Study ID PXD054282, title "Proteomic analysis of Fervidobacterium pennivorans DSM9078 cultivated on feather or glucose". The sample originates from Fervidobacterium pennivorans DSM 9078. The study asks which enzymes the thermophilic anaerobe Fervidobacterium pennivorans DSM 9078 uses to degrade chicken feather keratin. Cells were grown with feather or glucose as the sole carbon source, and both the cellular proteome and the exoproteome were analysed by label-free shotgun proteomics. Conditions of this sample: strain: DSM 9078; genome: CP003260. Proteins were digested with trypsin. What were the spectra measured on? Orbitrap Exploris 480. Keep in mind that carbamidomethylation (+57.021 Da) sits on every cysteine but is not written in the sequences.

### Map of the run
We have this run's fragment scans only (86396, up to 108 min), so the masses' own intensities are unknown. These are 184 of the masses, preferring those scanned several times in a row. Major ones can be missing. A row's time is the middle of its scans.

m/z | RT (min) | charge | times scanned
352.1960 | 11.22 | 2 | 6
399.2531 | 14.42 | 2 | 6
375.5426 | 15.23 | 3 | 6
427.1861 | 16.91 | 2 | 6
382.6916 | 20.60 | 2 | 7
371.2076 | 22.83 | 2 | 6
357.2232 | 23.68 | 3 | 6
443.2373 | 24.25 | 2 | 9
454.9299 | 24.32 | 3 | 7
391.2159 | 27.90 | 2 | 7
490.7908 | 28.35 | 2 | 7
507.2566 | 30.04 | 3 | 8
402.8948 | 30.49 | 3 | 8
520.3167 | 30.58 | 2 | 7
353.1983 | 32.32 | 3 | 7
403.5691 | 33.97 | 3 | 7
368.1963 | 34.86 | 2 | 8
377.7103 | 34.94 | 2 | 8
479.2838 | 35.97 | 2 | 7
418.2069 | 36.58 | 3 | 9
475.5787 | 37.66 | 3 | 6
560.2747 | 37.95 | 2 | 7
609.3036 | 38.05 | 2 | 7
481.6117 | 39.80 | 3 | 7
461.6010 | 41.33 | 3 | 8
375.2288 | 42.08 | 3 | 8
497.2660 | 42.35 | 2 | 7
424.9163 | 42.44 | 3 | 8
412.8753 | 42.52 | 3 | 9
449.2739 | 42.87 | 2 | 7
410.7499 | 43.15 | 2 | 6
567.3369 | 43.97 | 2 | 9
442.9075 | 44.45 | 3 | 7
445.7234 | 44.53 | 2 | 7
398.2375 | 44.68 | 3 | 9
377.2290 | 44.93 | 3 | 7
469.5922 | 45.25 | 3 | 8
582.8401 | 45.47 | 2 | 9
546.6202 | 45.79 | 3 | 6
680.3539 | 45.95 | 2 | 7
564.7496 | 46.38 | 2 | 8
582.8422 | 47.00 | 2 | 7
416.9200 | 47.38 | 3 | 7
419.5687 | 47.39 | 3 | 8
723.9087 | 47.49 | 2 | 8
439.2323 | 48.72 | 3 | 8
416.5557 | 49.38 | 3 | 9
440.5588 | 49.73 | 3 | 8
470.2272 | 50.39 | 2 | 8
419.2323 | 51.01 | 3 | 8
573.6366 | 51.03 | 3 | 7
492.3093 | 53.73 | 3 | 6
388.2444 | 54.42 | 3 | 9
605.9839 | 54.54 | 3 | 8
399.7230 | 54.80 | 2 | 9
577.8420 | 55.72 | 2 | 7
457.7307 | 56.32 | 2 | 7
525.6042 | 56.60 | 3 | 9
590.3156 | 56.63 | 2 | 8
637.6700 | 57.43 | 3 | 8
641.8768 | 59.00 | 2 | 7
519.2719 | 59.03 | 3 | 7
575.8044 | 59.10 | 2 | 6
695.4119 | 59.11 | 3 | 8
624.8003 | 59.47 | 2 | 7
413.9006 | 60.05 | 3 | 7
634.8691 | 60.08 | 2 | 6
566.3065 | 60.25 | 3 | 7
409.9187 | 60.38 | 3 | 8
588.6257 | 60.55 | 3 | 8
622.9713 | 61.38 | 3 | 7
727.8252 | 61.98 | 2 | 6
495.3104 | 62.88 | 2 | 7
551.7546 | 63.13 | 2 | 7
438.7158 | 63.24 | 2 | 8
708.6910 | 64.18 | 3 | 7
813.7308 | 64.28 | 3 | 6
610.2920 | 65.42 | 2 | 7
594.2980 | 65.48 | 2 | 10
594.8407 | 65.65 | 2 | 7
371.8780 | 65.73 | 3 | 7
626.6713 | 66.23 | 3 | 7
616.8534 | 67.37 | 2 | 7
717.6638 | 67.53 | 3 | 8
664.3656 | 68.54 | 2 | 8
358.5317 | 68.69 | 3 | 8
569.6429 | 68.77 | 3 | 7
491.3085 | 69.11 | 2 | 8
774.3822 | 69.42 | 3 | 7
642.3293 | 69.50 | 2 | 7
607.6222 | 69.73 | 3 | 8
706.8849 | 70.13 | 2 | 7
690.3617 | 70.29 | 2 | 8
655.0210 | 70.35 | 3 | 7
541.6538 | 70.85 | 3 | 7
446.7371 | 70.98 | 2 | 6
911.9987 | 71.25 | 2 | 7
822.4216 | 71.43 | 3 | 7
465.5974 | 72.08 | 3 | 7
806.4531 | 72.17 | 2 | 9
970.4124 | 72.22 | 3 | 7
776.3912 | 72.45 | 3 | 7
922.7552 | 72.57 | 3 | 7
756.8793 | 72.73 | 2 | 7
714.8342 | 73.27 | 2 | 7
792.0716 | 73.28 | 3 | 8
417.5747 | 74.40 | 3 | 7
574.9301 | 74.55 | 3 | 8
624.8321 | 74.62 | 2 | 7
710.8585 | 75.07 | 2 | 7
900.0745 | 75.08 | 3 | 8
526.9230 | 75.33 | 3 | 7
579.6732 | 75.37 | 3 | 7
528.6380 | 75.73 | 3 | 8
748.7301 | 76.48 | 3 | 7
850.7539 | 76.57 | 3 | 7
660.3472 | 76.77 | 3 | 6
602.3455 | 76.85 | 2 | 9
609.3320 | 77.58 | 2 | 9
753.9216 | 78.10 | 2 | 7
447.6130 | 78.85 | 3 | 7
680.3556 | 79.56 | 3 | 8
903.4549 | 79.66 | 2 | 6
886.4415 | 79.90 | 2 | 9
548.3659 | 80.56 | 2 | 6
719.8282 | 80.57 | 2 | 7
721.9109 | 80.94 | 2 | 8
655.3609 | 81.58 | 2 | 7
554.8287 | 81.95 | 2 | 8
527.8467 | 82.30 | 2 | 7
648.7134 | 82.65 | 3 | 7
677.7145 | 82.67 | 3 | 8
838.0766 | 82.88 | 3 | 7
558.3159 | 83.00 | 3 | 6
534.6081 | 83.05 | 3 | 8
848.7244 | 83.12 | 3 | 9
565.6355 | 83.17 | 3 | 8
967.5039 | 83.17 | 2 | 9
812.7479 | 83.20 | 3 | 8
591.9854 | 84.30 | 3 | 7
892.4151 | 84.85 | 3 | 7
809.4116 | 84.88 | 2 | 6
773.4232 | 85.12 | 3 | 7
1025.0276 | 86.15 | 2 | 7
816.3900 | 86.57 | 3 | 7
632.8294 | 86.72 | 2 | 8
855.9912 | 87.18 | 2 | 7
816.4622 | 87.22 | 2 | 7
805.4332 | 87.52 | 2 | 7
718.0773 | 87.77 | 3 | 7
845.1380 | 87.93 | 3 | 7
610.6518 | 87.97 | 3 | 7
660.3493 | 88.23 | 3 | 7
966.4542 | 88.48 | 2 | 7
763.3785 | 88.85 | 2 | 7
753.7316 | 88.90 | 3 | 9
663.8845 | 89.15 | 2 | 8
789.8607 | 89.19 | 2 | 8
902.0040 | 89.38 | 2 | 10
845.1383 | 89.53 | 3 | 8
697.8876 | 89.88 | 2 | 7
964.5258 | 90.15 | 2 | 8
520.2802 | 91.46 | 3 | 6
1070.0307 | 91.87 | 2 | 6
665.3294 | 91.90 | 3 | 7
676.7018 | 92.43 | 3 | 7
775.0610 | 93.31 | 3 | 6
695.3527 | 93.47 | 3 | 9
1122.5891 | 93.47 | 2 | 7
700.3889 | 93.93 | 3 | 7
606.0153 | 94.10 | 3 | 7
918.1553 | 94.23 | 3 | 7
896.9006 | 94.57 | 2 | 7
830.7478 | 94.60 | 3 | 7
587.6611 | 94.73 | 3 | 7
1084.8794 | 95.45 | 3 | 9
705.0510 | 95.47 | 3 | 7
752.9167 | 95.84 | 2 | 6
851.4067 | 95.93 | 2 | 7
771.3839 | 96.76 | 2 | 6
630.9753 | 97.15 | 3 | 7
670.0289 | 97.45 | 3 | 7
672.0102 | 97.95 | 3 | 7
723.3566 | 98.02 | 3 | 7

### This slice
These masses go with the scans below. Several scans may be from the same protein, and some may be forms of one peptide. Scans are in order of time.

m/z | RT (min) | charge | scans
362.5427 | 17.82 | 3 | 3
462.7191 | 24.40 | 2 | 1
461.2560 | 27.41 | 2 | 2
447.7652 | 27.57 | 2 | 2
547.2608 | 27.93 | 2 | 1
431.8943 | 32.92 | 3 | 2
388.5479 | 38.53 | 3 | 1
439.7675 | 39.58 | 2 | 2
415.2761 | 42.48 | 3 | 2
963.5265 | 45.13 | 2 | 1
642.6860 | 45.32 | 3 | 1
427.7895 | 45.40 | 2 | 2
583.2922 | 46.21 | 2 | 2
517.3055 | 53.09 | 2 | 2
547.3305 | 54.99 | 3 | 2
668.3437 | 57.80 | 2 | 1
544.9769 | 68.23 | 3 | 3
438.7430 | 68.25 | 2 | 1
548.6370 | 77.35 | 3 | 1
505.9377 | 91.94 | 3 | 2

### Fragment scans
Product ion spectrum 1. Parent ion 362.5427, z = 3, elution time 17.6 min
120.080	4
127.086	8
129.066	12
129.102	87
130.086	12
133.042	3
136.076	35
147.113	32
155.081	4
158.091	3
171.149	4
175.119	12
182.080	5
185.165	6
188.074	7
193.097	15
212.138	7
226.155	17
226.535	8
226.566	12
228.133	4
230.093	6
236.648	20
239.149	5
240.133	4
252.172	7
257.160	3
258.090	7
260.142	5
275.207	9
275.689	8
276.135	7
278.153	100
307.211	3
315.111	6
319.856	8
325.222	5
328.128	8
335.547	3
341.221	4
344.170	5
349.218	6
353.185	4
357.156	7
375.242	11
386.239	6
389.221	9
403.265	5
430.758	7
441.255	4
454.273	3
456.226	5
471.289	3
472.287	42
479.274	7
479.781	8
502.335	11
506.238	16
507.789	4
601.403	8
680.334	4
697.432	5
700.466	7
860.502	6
Ranked matches: {"AGPCVVVQKK": "high, 99%"}
Protein: Large ribosomal subunit protein uL3 (rplC, H9UD97)
Fragment matches:
147.113	y1
275.207	y2
403.265	y3
502.335	y4
601.403	y5
700.466	y6
860.502	y7
430.758	y7^2+
479.274	y8^2+
319.856	y8^3+
507.789	y9^2+
129.066	b2
129.102	y1-H2O
130.086	y1-NH3
386.239	y3-NH3
133.042	Imm-C(cam)

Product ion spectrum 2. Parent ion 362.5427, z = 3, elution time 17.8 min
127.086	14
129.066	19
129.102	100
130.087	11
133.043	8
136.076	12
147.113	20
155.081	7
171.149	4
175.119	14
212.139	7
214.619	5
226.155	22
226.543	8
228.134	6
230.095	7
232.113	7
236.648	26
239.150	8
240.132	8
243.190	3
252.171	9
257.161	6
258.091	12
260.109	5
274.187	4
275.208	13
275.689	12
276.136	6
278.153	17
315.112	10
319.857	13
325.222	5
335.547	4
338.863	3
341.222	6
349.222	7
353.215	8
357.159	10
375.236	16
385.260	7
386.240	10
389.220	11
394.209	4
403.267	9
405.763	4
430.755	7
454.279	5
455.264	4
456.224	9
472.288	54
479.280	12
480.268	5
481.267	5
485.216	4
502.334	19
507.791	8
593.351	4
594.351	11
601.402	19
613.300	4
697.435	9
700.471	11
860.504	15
The same precursor as scan 1 and at about the same time. Shared peaks include that scan's y4, y5, y6, y7, y7^2+, y8^2+, y8^3+ and y9^2+.
Ranked matches: {"AGPCVVVQKK": "high, 99%"}
Protein: Large ribosomal subunit protein uL3 (rplC, H9UD97)
Fragment matches:
147.113	y1
275.208	y2
403.267	y3
502.334	y4
601.402	y5
700.471	y6
860.504	y7
430.755	y7^2+
479.280	y8^2+
319.857	y8^3+
507.791	y9^2+
338.863	y9^3+
129.066	b2
485.216	b5
129.102	y1-H2O
130.087	y1-NH3
386.240	y3-NH3
315.112	internal-GPC
357.159	internal-PCV
456.224	internal-PCVV
133.043	Imm-C(cam)
Likely co-fragmented peptide: M[Oxidation]KIPKPTVR [z=3] - y1 175.119, y2 274.187, b2 276.136, y3 375.236, b3 389.220, y4 472.288, y6 697.435

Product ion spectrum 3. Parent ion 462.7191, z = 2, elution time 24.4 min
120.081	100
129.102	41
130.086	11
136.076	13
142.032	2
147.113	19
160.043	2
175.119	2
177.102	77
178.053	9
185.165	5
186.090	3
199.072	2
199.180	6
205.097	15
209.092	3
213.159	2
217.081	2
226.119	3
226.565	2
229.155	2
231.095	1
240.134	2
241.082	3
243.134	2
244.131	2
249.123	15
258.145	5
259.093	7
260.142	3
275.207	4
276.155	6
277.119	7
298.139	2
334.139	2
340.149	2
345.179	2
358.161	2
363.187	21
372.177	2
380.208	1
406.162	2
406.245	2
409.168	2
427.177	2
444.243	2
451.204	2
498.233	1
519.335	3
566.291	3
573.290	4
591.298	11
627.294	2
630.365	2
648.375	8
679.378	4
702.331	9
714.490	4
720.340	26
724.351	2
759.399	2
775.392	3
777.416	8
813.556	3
Ranked matches: {"GFEEVSEK": "high, 98%"}
Protein: Large ribosomal subunit protein uL3 (rplC, H9UD97)
Fragment matches:
147.113	y1
276.155	y2
363.187	y3
591.298	y5
720.340	y6
205.097	b2
334.139	b3
129.102	y1-H2O
130.086	y1-NH3
258.145	y2-H2O
345.179	y3-H2O
444.243	y4-H2O
573.290	y5-H2O
702.331	y6-H2O
177.102	a2
199.072	internal-SE-H2O
217.081	internal-SE
231.095	internal-EE-CO
241.082	internal-EE-H2O
249.123	internal-FE-CO
259.093	internal-EE
277.119	internal-FE
340.149	internal-EEV-H2O
358.161	internal-EEV
406.162	internal-FEE
120.081	Imm-F

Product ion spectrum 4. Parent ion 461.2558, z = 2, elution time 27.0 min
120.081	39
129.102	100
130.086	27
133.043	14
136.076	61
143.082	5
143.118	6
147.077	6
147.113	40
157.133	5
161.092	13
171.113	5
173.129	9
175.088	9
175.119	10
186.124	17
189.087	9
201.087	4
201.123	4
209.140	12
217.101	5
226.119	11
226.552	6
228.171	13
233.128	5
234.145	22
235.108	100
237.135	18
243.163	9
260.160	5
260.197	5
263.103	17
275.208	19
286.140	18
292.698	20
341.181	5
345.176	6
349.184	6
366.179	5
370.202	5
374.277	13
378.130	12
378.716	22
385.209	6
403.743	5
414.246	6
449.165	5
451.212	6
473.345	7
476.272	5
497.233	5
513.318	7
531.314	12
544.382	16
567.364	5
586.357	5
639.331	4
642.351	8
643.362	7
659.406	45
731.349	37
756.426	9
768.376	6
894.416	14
Ranked matches: {"DFDAVVKK": "high, 99%"}
Protein: NTP pyrophosphohydrolase (Ferpe_1031, H9UC96)
Fragment matches:
147.113	y1
275.208	y2
374.277	y3
473.345	y4
544.382	y5
659.406	y6
403.743	y7^2+
263.103	b2
378.130	b3
449.165	b4
129.102	y1-H2O
130.086	y1-NH3
235.108	a2
286.140	internal-DAV
385.209	internal-DAVV
120.081	Imm-F

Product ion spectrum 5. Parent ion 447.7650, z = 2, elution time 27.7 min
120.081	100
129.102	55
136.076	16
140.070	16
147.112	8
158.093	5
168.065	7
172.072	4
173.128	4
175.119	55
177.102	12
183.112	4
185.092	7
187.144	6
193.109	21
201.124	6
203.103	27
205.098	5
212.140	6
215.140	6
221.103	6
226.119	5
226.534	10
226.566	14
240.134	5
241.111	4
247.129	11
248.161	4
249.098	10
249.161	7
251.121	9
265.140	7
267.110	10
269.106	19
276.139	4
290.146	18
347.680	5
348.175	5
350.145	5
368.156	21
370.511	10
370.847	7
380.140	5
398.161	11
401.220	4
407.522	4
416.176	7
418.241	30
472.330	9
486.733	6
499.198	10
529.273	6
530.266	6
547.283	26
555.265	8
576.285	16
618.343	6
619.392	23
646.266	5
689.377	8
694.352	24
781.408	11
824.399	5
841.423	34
Ranked matches: {"M[Oxidation]KFIIAR": "fairly high, 90%"}
Protein: Large ribosomal subunit protein uL3 (rplC, H9UD97)
Fragment matches:
175.119	y1
472.330	y4
619.392	y5
276.139	b2
158.093	y1-NH3
212.140	b2-CH4SO
120.081	Imm-F
Likely co-fragmented peptide: TEHMFFEKDR [z=3] - y2 290.146, b3 368.156, y3 418.241, b4 499.198, y4 547.283, b5 646.266, y5 694.352, y6 841.423

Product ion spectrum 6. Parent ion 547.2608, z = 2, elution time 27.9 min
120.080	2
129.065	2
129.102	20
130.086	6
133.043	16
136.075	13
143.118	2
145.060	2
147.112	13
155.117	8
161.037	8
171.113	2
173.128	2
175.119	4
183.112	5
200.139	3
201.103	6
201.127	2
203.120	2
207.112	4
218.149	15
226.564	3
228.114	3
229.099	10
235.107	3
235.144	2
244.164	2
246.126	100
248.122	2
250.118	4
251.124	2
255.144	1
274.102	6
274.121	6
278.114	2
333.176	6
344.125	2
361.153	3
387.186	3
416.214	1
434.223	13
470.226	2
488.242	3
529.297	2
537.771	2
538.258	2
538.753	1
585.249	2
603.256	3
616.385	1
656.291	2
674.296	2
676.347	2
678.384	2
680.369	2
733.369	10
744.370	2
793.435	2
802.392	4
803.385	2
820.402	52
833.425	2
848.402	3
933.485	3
Ranked matches: {"CISGEITDAK": "high, 99%"}
Protein: NTP pyrophosphohydrolase (Ferpe_1031, H9UC96)
Fragment matches:
147.112	y1
218.149	y2
333.176	y3
434.223	y4
676.347	y6
733.369	y7
820.402	y8
933.485	y9
274.121	b2
361.153	b3
129.102	y1-H2O
130.086	y1-NH3
200.139	y2-H2O
416.214	y4-H2O
529.297	y5-H2O
802.392	y8-H2O
133.043	a1
246.126	a2
538.258	parent-H2O^2+
538.753	parent-NH3^2+
145.060	internal-SG
274.102	internal-SGE
387.186	internal-ISGE

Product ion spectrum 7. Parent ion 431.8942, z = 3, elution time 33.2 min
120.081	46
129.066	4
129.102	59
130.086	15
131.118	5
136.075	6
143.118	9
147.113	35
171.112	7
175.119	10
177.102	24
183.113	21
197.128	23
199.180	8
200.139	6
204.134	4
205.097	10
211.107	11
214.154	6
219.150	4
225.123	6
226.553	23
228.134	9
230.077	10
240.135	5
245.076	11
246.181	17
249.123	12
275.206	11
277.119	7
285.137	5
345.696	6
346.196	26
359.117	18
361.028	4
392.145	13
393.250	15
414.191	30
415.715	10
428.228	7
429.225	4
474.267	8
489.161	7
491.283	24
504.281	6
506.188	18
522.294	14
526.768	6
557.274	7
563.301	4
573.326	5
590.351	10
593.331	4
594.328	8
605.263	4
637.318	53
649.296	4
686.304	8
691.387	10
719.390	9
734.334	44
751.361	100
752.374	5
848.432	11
Ranked matches: {"QLGFEEVSEKK": "high, 99%"}
Protein: Large ribosomal subunit protein uL3 (rplC, H9UD97)
Fragment matches:
147.113	y1
275.206	y2
491.283	y4
590.351	y5
719.390	y6
848.432	y7
526.768	y9^2+
129.102	y1-H2O
130.086	y1-NH3
573.326	y5-NH3
415.715	y7-H2O^2+
225.123	b2-NH3
428.228	b4-H2O
557.274	b5-H2O
686.304	b6-H2O
214.154	a2
120.081	Imm-F

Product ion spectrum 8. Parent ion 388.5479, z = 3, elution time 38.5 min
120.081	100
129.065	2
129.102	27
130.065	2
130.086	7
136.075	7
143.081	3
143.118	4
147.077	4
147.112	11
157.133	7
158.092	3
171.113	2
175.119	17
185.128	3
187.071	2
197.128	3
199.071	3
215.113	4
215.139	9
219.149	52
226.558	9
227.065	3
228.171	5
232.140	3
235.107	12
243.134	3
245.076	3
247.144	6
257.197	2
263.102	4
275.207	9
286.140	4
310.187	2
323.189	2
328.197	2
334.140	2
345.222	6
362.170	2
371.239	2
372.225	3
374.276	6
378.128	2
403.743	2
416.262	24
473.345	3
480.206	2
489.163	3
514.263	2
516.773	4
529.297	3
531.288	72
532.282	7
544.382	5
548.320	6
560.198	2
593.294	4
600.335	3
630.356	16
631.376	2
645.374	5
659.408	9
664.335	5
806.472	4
Against scan 4, this peptide measures about 242.12 Da heavier. Recurring here: scan 4's y1, y2, y3, y4, y5, y6 and y7^2+.
Ranked matches: {"IEDFDAVVKK": "high, 99%"}
Protein: NTP pyrophosphohydrolase (Ferpe_1031, H9UC96)
Fragment matches:
147.112	y1
275.207	y2
374.276	y3
473.345	y4
544.382	y5
659.408	y6
806.472	y7
403.743	y7^2+
243.134	b2
129.102	y1-H2O
130.086	y1-NH3
257.197	y2-H2O
516.773	y9-H2O^2+
215.139	a2
286.140	internal-DAV
334.140	internal-FDA
378.128	internal-DFD
120.081	Imm-F
Likely co-fragmented peptide: FVDALGR [z=2] - y1 175.119, y2 232.140, b2 247.144, y3 345.222, b3 362.170, y4 416.262, y5 531.288, y6 630.356

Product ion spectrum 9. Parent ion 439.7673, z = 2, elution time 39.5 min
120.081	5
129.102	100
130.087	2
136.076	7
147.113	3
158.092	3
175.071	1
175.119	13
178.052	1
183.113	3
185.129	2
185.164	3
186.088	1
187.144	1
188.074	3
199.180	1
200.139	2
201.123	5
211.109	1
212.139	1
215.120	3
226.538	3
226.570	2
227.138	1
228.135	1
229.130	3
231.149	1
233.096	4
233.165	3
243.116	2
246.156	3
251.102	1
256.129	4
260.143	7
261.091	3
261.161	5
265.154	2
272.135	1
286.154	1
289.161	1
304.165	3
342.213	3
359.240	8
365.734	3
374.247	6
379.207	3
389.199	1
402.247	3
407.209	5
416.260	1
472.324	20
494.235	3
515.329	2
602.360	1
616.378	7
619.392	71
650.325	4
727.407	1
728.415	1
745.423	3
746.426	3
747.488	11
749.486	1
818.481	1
Against scan 5, the neutral mass is about 16.00 Da lighter. The peaks in common include scan 5's y1, y4 and y5. Shifted by that mass: scan 5's b2 to 260.143.
Ranked matches: {"MKFIIAR": "high, 99%"}
Protein: Large ribosomal subunit protein uL3 (rplC, H9UD97)
Fragment matches:
175.119	y1
246.156	y2
359.240	y3
472.324	y4
619.392	y5
747.488	y6
374.247	y6^2+
260.143	b2
407.209	b3
158.092	y1-NH3
229.130	y2-NH3
342.213	y3-NH3
602.360	y5-NH3
365.734	y6-NH3^2+
243.116	b2-NH3
389.199	b3-H2O
185.129	internal-IA
233.165	internal-FI-CO
261.161	internal-FI
120.081	Imm-F

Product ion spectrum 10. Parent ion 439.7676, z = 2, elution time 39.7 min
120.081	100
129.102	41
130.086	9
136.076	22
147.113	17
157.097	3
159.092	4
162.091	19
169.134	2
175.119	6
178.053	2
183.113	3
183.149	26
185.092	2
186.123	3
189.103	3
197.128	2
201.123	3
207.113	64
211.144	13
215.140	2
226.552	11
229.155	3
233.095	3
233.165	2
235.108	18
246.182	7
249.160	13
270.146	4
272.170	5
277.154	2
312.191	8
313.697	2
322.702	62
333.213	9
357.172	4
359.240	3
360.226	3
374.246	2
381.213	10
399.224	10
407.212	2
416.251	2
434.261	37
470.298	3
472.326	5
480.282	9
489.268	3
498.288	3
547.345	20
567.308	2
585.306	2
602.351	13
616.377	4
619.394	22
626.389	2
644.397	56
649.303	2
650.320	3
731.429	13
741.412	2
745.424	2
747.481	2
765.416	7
Same precursor as scan 9 and at about the same time. Recurring here: that scan's b3, y1, y3, y4, y5, y6 and y6^2+.
Ranked matches: {"MKFIIAR": "fairly high, 95%"}
Protein: Large ribosomal subunit protein uL3 (rplC, H9UD97)
Fragment matches:
175.119	y1
359.240	y3
472.326	y4
619.394	y5
747.481	y6
374.246	y6^2+
407.212	b3
120.081	Imm-F
Likely co-fragmented peptide: FSPITSVK [z=2] - y1 147.113, b2 235.108, y2 246.182, y3 333.213, y4 434.261, y5 547.345, y6 644.397, y7 731.429

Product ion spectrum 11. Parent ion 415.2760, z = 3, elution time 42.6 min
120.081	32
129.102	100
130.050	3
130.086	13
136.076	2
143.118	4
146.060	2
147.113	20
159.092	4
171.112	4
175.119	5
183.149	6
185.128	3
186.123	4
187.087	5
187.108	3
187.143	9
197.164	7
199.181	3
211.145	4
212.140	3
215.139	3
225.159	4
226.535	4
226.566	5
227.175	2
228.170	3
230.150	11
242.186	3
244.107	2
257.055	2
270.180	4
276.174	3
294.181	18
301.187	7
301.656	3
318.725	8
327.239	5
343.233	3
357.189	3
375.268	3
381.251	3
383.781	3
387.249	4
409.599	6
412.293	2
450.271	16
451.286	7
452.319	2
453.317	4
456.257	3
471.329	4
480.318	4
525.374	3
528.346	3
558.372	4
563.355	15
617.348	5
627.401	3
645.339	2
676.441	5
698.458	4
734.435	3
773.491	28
Ranked matches: {"KLTKPLLGVFK": "high, 99%"}
Protein: Large ribosomal subunit protein uL3 (rplC, H9UD97)
Fragment matches:
147.113	y1
294.181	y2
450.271	y4
563.355	y5
676.441	y6
773.491	y7
387.249	y7^2+
242.186	b2
343.233	b3
471.329	b4
129.102	y1-H2O
130.086	y1-NH3
225.159	b2-NH3
453.317	b4-H2O
409.599	parent-NH3^3+
270.180	internal-LGV
381.251	internal-PLLG
452.319	internal-KPLL
480.318	internal-PLLGV
120.081	Imm-F

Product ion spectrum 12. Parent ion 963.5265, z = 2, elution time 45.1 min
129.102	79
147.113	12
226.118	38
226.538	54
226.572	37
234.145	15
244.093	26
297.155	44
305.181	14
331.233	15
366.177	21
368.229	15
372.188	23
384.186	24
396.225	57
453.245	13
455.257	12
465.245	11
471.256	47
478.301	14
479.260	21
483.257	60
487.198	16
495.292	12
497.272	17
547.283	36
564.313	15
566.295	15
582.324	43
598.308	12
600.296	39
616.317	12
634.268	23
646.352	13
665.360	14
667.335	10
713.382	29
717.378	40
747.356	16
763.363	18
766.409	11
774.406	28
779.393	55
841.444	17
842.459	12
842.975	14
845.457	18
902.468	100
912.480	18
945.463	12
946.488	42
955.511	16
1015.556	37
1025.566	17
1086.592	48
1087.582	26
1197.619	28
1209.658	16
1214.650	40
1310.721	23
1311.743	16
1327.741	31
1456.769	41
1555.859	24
Ranked matches: {"EHVLHPGAVAVVPITSDGK": "fairly high, 85%"}
Protein: NTP pyrophosphohydrolase (Ferpe_1031, H9UC96)
Fragment matches:
147.113	y1
717.378	y7
1310.721	y14
366.177	b3
479.260	b4
616.317	b5
713.382	b6
841.444	b8
1209.658	b12
129.102	y1-H2O
598.308	b5-H2O
497.272	b10-H2O^2+

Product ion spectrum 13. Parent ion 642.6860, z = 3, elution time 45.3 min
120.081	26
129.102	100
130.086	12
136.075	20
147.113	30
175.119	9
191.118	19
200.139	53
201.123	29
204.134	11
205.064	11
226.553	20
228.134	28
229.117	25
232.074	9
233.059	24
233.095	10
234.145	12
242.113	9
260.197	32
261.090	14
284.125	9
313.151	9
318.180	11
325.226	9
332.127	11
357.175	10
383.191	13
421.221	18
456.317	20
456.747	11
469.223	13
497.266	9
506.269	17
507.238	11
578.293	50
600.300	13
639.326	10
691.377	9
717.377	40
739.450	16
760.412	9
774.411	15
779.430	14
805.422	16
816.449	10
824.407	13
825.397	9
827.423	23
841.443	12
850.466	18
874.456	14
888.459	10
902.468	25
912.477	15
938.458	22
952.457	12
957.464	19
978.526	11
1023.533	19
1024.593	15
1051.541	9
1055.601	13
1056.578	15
Same neutral mass as scan 12, in a different charge state and at about the same time. The peaks in common include that scan's b8, y1 and y7.
Ranked matches: {"EHVLHPGAVAVVPITSDGK": "fairly high, 90%"}
Protein: NTP pyrophosphohydrolase (Ferpe_1031, H9UC96)
Fragment matches:
147.113	y1
204.134	y2
507.238	y5
717.377	y7
816.449	y8
841.443	b8
421.221	b8^2+
506.269	b10^2+
129.102	y1-H2O
130.086	y1-NH3
497.266	b10-H2O^2+
Likely co-fragmented peptide: NEKVEIQAIGAGAVNQASK [z=3] - y2 234.145, b5 600.300, y8 774.411, y10 902.468, b8 912.477

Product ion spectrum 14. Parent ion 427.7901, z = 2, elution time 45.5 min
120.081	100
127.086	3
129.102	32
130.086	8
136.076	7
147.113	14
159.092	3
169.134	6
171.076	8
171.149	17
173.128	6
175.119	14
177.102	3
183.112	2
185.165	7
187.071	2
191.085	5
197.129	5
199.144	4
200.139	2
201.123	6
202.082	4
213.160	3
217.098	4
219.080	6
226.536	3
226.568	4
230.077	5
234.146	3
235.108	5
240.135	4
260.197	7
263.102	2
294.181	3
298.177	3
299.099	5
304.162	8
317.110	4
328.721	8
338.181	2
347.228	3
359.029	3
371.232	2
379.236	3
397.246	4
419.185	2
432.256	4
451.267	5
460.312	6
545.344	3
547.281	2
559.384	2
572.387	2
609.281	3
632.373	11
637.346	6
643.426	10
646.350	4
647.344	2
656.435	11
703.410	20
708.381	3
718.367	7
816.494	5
Ranked matches: {"VVPVTVLK": "high, 98%"}
Protein: Large ribosomal subunit protein uL3 (rplC, H9UD97)
Fragment matches:
147.113	y1
260.197	y2
460.312	y4
559.384	y5
656.435	y6
328.721	y6^2+
199.144	b2
129.102	y1-H2O
130.086	y1-NH3
171.149	a2

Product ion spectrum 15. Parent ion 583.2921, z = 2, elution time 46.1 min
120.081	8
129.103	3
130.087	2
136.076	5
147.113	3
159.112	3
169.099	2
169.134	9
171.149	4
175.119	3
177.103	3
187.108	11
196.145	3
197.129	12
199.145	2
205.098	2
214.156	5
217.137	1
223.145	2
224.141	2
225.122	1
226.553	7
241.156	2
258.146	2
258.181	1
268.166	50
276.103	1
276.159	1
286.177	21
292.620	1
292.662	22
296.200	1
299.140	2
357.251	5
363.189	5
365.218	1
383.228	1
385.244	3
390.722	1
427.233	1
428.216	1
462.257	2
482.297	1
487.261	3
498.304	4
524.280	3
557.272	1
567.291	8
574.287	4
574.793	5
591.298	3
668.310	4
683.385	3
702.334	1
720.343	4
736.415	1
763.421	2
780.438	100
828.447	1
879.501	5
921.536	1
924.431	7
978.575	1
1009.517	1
Relative to scan 7, this peptide measures about 128.09 Da lighter. The peaks in common include scan 7's y1. Moved by the same mass: that scan's y4 to 363.189 (y3 here), y5 to 462.257 (y4 here), y6 to 591.298 (y5 here), y7 to 720.343 (y6 here).
Ranked matches: {"QLGFEEVSEK": "fairly high, 90%"}
Protein: Large ribosomal subunit protein uL3 (rplC, H9UD97)
Fragment matches:
147.113	y1
276.159	y2
363.189	y3
462.257	y4
591.298	y5
720.343	y6
924.431	y8
129.103	y1-H2O
130.087	y1-NH3
258.146	y2-H2O
702.334	y6-H2O
224.141	b2-H2O
225.122	b2-NH3
557.272	b5-H2O
214.156	a2
574.287	parent-H2O^2+
120.081	Imm-F
574.793	parent-H2O^2+ isotope

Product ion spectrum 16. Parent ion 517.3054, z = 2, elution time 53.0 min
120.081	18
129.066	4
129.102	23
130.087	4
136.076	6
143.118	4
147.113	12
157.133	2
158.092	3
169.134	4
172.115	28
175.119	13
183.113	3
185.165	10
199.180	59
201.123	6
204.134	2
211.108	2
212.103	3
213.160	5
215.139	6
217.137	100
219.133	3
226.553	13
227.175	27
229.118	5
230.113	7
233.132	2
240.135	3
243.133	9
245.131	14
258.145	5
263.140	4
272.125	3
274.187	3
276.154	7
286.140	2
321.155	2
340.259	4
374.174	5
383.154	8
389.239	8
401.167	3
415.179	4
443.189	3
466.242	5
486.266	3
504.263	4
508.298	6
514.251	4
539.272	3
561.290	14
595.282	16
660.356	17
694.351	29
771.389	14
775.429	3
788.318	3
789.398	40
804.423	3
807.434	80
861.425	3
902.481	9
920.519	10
Ranked matches: {"IILVEQYR": "high, 99%"}
Protein: NTP pyrophosphohydrolase (Ferpe_1031, H9UC96)
Fragment matches:
175.119	y1
466.242	y3
595.282	y4
694.351	y5
807.434	y6
920.519	y7
227.175	b2
340.259	b3
158.092	y1-NH3
321.155	y2-NH3
199.180	a2
508.298	parent-H2O^2+
136.076	Imm-Y
Likely co-fragmented peptide: MIEVGDLEK [z=2] - y1 147.113, b2 245.131, y2 276.154, b3 374.174, y3 389.239, y4 504.263, y5 561.290, y6 660.356, y7 789.398, y8 902.481

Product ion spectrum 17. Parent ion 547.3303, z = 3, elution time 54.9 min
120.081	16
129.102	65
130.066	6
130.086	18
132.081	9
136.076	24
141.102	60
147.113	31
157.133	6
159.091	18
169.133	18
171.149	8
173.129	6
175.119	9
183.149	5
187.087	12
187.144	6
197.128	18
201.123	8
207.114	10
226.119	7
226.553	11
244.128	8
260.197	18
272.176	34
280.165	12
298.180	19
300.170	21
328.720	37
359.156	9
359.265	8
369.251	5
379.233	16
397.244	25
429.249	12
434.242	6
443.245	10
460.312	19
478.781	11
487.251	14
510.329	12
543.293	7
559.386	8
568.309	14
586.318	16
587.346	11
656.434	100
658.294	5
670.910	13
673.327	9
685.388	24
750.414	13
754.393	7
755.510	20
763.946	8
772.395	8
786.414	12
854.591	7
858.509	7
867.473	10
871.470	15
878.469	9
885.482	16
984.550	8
Relative to scan 14, the neutral mass is about 785.40 Da heavier. Shared peaks include that scan's y1, y2, y4, y5, y6 and y6^2+. Moved by the same mass: scan 14's b2 to 984.550 (b8 here).
Ranked matches: {"LWKDDKVVPVTVLK": "high, 99%"}
Protein: Large ribosomal subunit protein uL3 (rplC, H9UD97)
Fragment matches:
147.113	y1
260.197	y2
359.265	y3
460.312	y4
559.386	y5
656.434	y6
328.720	y6^2+
670.910	y12^2+
763.946	y13^2+
300.170	b2
543.293	b4
786.414	b6
885.482	b7
443.245	b7^2+
984.550	b8
129.102	y1-H2O
130.086	y1-NH3
369.251	y7-H2O^2+
867.473	b7-H2O
434.242	b7-H2O^2+
272.176	a2
169.133	internal-VP-CO
173.129	internal-VT-CO
197.128	internal-VP
201.123	internal-VT
244.128	internal-KD
359.156	internal-KDD
397.244	internal-VPVT
487.251	internal-KDDK
510.329	internal-PVTVL
159.091	Imm-W

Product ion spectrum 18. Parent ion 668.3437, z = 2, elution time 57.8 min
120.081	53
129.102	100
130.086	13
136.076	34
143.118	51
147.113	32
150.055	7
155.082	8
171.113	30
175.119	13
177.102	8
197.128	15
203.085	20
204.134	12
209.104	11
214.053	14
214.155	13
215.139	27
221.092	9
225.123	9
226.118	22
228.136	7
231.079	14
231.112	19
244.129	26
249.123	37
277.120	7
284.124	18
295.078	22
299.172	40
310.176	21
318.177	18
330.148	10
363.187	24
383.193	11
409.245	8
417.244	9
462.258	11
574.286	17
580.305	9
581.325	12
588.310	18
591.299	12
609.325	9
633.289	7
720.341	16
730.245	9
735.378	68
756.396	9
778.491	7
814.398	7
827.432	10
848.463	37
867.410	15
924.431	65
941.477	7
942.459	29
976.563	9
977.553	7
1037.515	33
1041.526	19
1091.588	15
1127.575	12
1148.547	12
Relative to scan 15, this peptide measures about 170.10 Da heavier. Shared peaks include scan 15's y1, y3, y4, y5, y6 and y8.
Ranked matches: {"AVQLGFEEVSEK": "high, 99%"}
Protein: Large ribosomal subunit protein uL3 (rplC, H9UD97)
Fragment matches:
147.113	y1
363.187	y3
462.258	y4
591.299	y5
720.341	y6
867.410	y7
924.431	y8
1037.515	y9
171.113	b2
299.172	b3
129.102	y1-H2O
130.086	y1-NH3
1148.547	y10-NH3
574.286	y10-H2O^2+
143.118	a2
120.081	Imm-F

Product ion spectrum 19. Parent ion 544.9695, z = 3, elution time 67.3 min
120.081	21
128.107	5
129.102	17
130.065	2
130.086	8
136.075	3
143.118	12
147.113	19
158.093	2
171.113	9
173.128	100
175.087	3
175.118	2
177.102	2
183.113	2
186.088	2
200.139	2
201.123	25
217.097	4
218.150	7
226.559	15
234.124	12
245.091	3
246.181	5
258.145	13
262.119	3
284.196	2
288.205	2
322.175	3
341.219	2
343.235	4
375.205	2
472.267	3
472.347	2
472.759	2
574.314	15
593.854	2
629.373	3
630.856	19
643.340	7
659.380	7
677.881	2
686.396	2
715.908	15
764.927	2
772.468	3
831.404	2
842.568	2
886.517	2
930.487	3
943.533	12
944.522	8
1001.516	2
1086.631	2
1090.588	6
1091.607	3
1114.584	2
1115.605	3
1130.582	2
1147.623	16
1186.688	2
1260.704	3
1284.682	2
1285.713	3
Ranked matches: {"NFNATNELKEIIVK": "high, 99%"}
Protein: ABC-type antimicrobial peptide transport system, ATPase component (Ferpe_0236, H9UA42)
Fragment matches:
147.113	y1
246.181	y2
472.347	y4
842.568	y7
1186.688	y10
593.854	y10^2+
629.373	y11^2+
686.396	y12^2+
262.119	b2
129.102	y1-H2O
130.086	y1-NH3
677.881	y12-NH3^2+
245.091	b2-NH3
234.124	a2
120.081	Imm-F
Likely co-fragmented peptide: TVGIIGFGNIGREVAK [z=3] - b2 201.123, y2 218.150, b3 258.145, y6 659.380, y7 772.468, y9 943.533, y11 1147.623, y12 1260.704

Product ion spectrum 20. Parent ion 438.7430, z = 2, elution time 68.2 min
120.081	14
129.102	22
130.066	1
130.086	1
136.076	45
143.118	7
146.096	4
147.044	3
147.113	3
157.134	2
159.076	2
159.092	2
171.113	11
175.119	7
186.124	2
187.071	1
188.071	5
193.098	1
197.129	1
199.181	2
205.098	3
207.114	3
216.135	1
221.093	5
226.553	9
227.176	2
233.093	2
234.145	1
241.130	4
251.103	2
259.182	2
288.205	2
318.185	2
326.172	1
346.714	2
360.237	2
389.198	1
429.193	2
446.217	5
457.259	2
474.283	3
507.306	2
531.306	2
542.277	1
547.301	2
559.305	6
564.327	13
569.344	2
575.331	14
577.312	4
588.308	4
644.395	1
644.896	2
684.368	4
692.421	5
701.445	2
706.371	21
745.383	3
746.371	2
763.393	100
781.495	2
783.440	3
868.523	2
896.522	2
Ranked matches: {"IGMTRLW": "high, 99%"}
Protein: Large ribosomal subunit protein uL3 (rplC, H9UD97)
Fragment matches:
205.098	y1
318.185	y2
474.283	y3
575.331	y4
706.371	y5
763.393	y6
171.113	b2
559.305	b5
457.259	y3-NH3
745.383	y6-H2O
746.371	y6-NH3
542.277	b5-NH3
143.118	a2
531.306	a5
389.198	internal-MTR
446.217	internal-GMTR
159.092	Imm-W

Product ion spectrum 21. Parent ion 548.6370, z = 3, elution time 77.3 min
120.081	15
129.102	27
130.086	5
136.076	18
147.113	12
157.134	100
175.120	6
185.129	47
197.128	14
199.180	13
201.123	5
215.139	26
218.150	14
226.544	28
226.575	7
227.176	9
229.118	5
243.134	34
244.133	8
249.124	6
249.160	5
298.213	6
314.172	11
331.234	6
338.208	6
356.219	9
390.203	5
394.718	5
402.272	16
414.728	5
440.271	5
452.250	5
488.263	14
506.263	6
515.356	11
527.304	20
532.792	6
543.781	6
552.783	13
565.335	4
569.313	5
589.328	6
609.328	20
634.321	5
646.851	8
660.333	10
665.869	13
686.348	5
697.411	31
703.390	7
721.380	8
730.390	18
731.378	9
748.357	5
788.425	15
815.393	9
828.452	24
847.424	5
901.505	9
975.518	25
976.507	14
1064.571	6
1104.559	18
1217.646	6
Ranked matches: {"ALELLEFMGISHRK": "high, 99%"}
Protein: ABC-type antimicrobial peptide transport system, ATPase component (Ferpe_0236, H9UA42)
Fragment matches:
147.113	y1
440.271	y3
527.304	y4
697.411	y6
828.452	y7
414.728	y7^2+
975.518	y8
488.263	y8^2+
1104.559	y9
552.783	y9^2+
1217.646	y10
609.328	y10^2+
665.869	y11^2+
730.390	y12^2+
185.129	b2
314.172	b3
129.102	y1-H2O
130.086	y1-NH3
543.781	y9-H2O^2+
721.380	y12-H2O^2+
157.134	a2
199.180	internal-LL-CO
201.123	internal-IS
215.139	internal-LE-CO
227.176	internal-LL
243.134	internal-LE
338.208	internal-LEL-H2O
356.219	internal-LEL
390.203	internal-LEF
120.081	Imm-F

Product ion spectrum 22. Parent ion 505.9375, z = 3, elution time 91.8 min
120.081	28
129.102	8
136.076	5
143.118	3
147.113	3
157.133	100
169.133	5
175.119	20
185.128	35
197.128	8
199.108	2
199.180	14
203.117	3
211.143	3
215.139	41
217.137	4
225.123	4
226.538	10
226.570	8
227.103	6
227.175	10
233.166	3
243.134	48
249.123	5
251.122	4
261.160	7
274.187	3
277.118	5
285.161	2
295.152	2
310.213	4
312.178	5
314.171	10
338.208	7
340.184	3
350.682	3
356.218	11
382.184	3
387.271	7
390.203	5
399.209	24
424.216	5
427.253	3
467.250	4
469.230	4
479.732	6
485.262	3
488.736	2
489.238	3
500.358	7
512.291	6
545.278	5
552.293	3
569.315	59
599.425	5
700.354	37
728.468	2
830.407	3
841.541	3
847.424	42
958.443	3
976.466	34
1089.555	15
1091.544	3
Relative to scan 21, this peptide measures about 128.10 Da lighter. Recurring here: scan 21's b2 and b3. Moved by the same mass, divided by the ion's charge: scan 21's y3 to 312.178 (y2 here), y4 to 399.209 (y3 here), y6 to 569.315 (y5 here), y7 to 700.354 (y6 here), y7^2+ to 350.682 (y6^2+ here).
Ranked matches: {"ALELLEFMGISHR": "high, 99%"}
Protein: ABC-type antimicrobial peptide transport system, ATPase component (Ferpe_0236, H9UA42)
Fragment matches:
175.119	y1
312.178	y2
399.209	y3
512.291	y4
569.315	y5
285.161	y5^2+
700.354	y6
350.682	y6^2+
847.424	y7
424.216	y7^2+
976.466	y8
488.736	y8^2+
1089.555	y9
545.278	y9^2+
185.128	b2
314.171	b3
427.253	b4
295.152	y2-NH3
382.184	y3-NH3
552.293	y5-NH3
479.732	y8-H2O^2+
157.133	a2
199.180	internal-LL-CO
215.139	internal-LE-CO
225.123	internal-LE-H2O
227.175	internal-LL
243.134	internal-LE
249.123	internal-EF-CO
277.118	internal-EF
338.208	internal-LEL-H2O
356.218	internal-LEL
390.203	internal-LEF
485.262	internal-ELLE
120.081	Imm-F
489.238	y8^2+ isotope

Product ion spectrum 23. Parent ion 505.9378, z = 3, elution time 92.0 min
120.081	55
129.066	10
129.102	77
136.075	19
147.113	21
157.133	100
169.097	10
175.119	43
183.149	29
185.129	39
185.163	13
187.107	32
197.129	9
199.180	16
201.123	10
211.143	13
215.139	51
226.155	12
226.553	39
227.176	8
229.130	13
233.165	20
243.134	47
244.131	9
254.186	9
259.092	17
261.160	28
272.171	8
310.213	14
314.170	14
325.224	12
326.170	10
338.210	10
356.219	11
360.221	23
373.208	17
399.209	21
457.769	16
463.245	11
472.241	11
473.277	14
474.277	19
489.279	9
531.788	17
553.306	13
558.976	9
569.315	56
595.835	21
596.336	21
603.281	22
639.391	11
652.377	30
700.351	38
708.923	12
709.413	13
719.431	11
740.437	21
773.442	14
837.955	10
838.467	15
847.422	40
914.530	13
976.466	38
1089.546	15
The same precursor as scan 22 and at about the same time. Shared peaks include scan 22's b3, y1, y3, y5, y6, y7, y8 and y9.
Ranked matches: {"ALELLEFMGISHR": "high, 99%"}
Protein: ABC-type antimicrobial peptide transport system, ATPase component (Ferpe_0236, H9UA42)
Fragment matches:
175.119	y1
399.209	y3
569.315	y5
700.351	y6
847.422	y7
976.466	y8
1089.546	y9
185.129	b2
314.170	b3
157.133	a2
338.210	internal-LEL-H2O
356.219	internal-LEL
120.081	Imm-F

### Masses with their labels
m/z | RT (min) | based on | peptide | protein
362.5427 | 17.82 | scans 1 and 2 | AGPCVVVQKK | rplC
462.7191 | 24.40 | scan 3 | GFEEVSEK | rplC
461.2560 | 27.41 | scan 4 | DFDAVVKK | NTP pyrophosphohydrolase (H9UC96)
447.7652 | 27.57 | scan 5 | M[Oxidation]KFIIAR | rplC
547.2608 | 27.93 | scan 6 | CISGEITDAK | NTP pyrophosphohydrolase (H9UC96)
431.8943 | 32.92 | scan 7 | QLGFEEVSEKK | rplC
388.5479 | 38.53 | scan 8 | IEDFDAVVKK | NTP pyrophosphohydrolase (H9UC96)
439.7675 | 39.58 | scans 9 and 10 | MKFIIAR | rplC
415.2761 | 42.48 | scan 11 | KLTKPLLGVFK | rplC
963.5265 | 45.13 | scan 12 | EHVLHPGAVAVVPITSDGK | NTP pyrophosphohydrolase (H9UC96)
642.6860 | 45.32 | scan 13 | EHVLHPGAVAVVPITSDGK | NTP pyrophosphohydrolase (H9UC96)
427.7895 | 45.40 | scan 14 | VVPVTVLK | rplC
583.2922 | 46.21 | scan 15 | QLGFEEVSEK | rplC
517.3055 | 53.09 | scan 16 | IILVEQYR | NTP pyrophosphohydrolase (H9UC96)
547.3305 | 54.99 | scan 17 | LWKDDKVVPVTVLK | rplC
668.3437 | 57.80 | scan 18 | AVQLGFEEVSEK | rplC
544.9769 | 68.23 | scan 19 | NFNATNELKEIIVK | ABC-type antimicrobial peptide transport system, ATPase component (H9UA42)
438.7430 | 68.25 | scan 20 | IGMTRLW | rplC
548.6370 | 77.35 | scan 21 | ALELLEFMGISHRK | ABC-type antimicrobial peptide transport system, ATPase component (H9UA42)
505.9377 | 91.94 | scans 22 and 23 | ALELLEFMGISHR | ABC-type antimicrobial peptide transport system, ATPase component (H9UA42)

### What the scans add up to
- Scans 1, 2, 3, 5, 7, 9, 10, 11, 14, 15, 17, 18 and 20: 10 peptides of Large ribosomal subunit protein uL3 (rplC, H9UD97). These scans cover residues 2-8, 10-38 and 47-69 of its 210 residues.
- Scans 4, 6, 8, 12, 13 and 16: 5 peptides of NTP pyrophosphohydrolase (Ferpe_1031, H9UC96). These scans cover residues 34-60 and 143-162 of its 178 residues.
- Scans 19, 21, 22 and 23: 3 peptides of ABC-type antimicrobial peptide transport system, ATPase component (Ferpe_0236, H9UA42). These scans cover residues 4-17 and 136-149 of its 238 residues.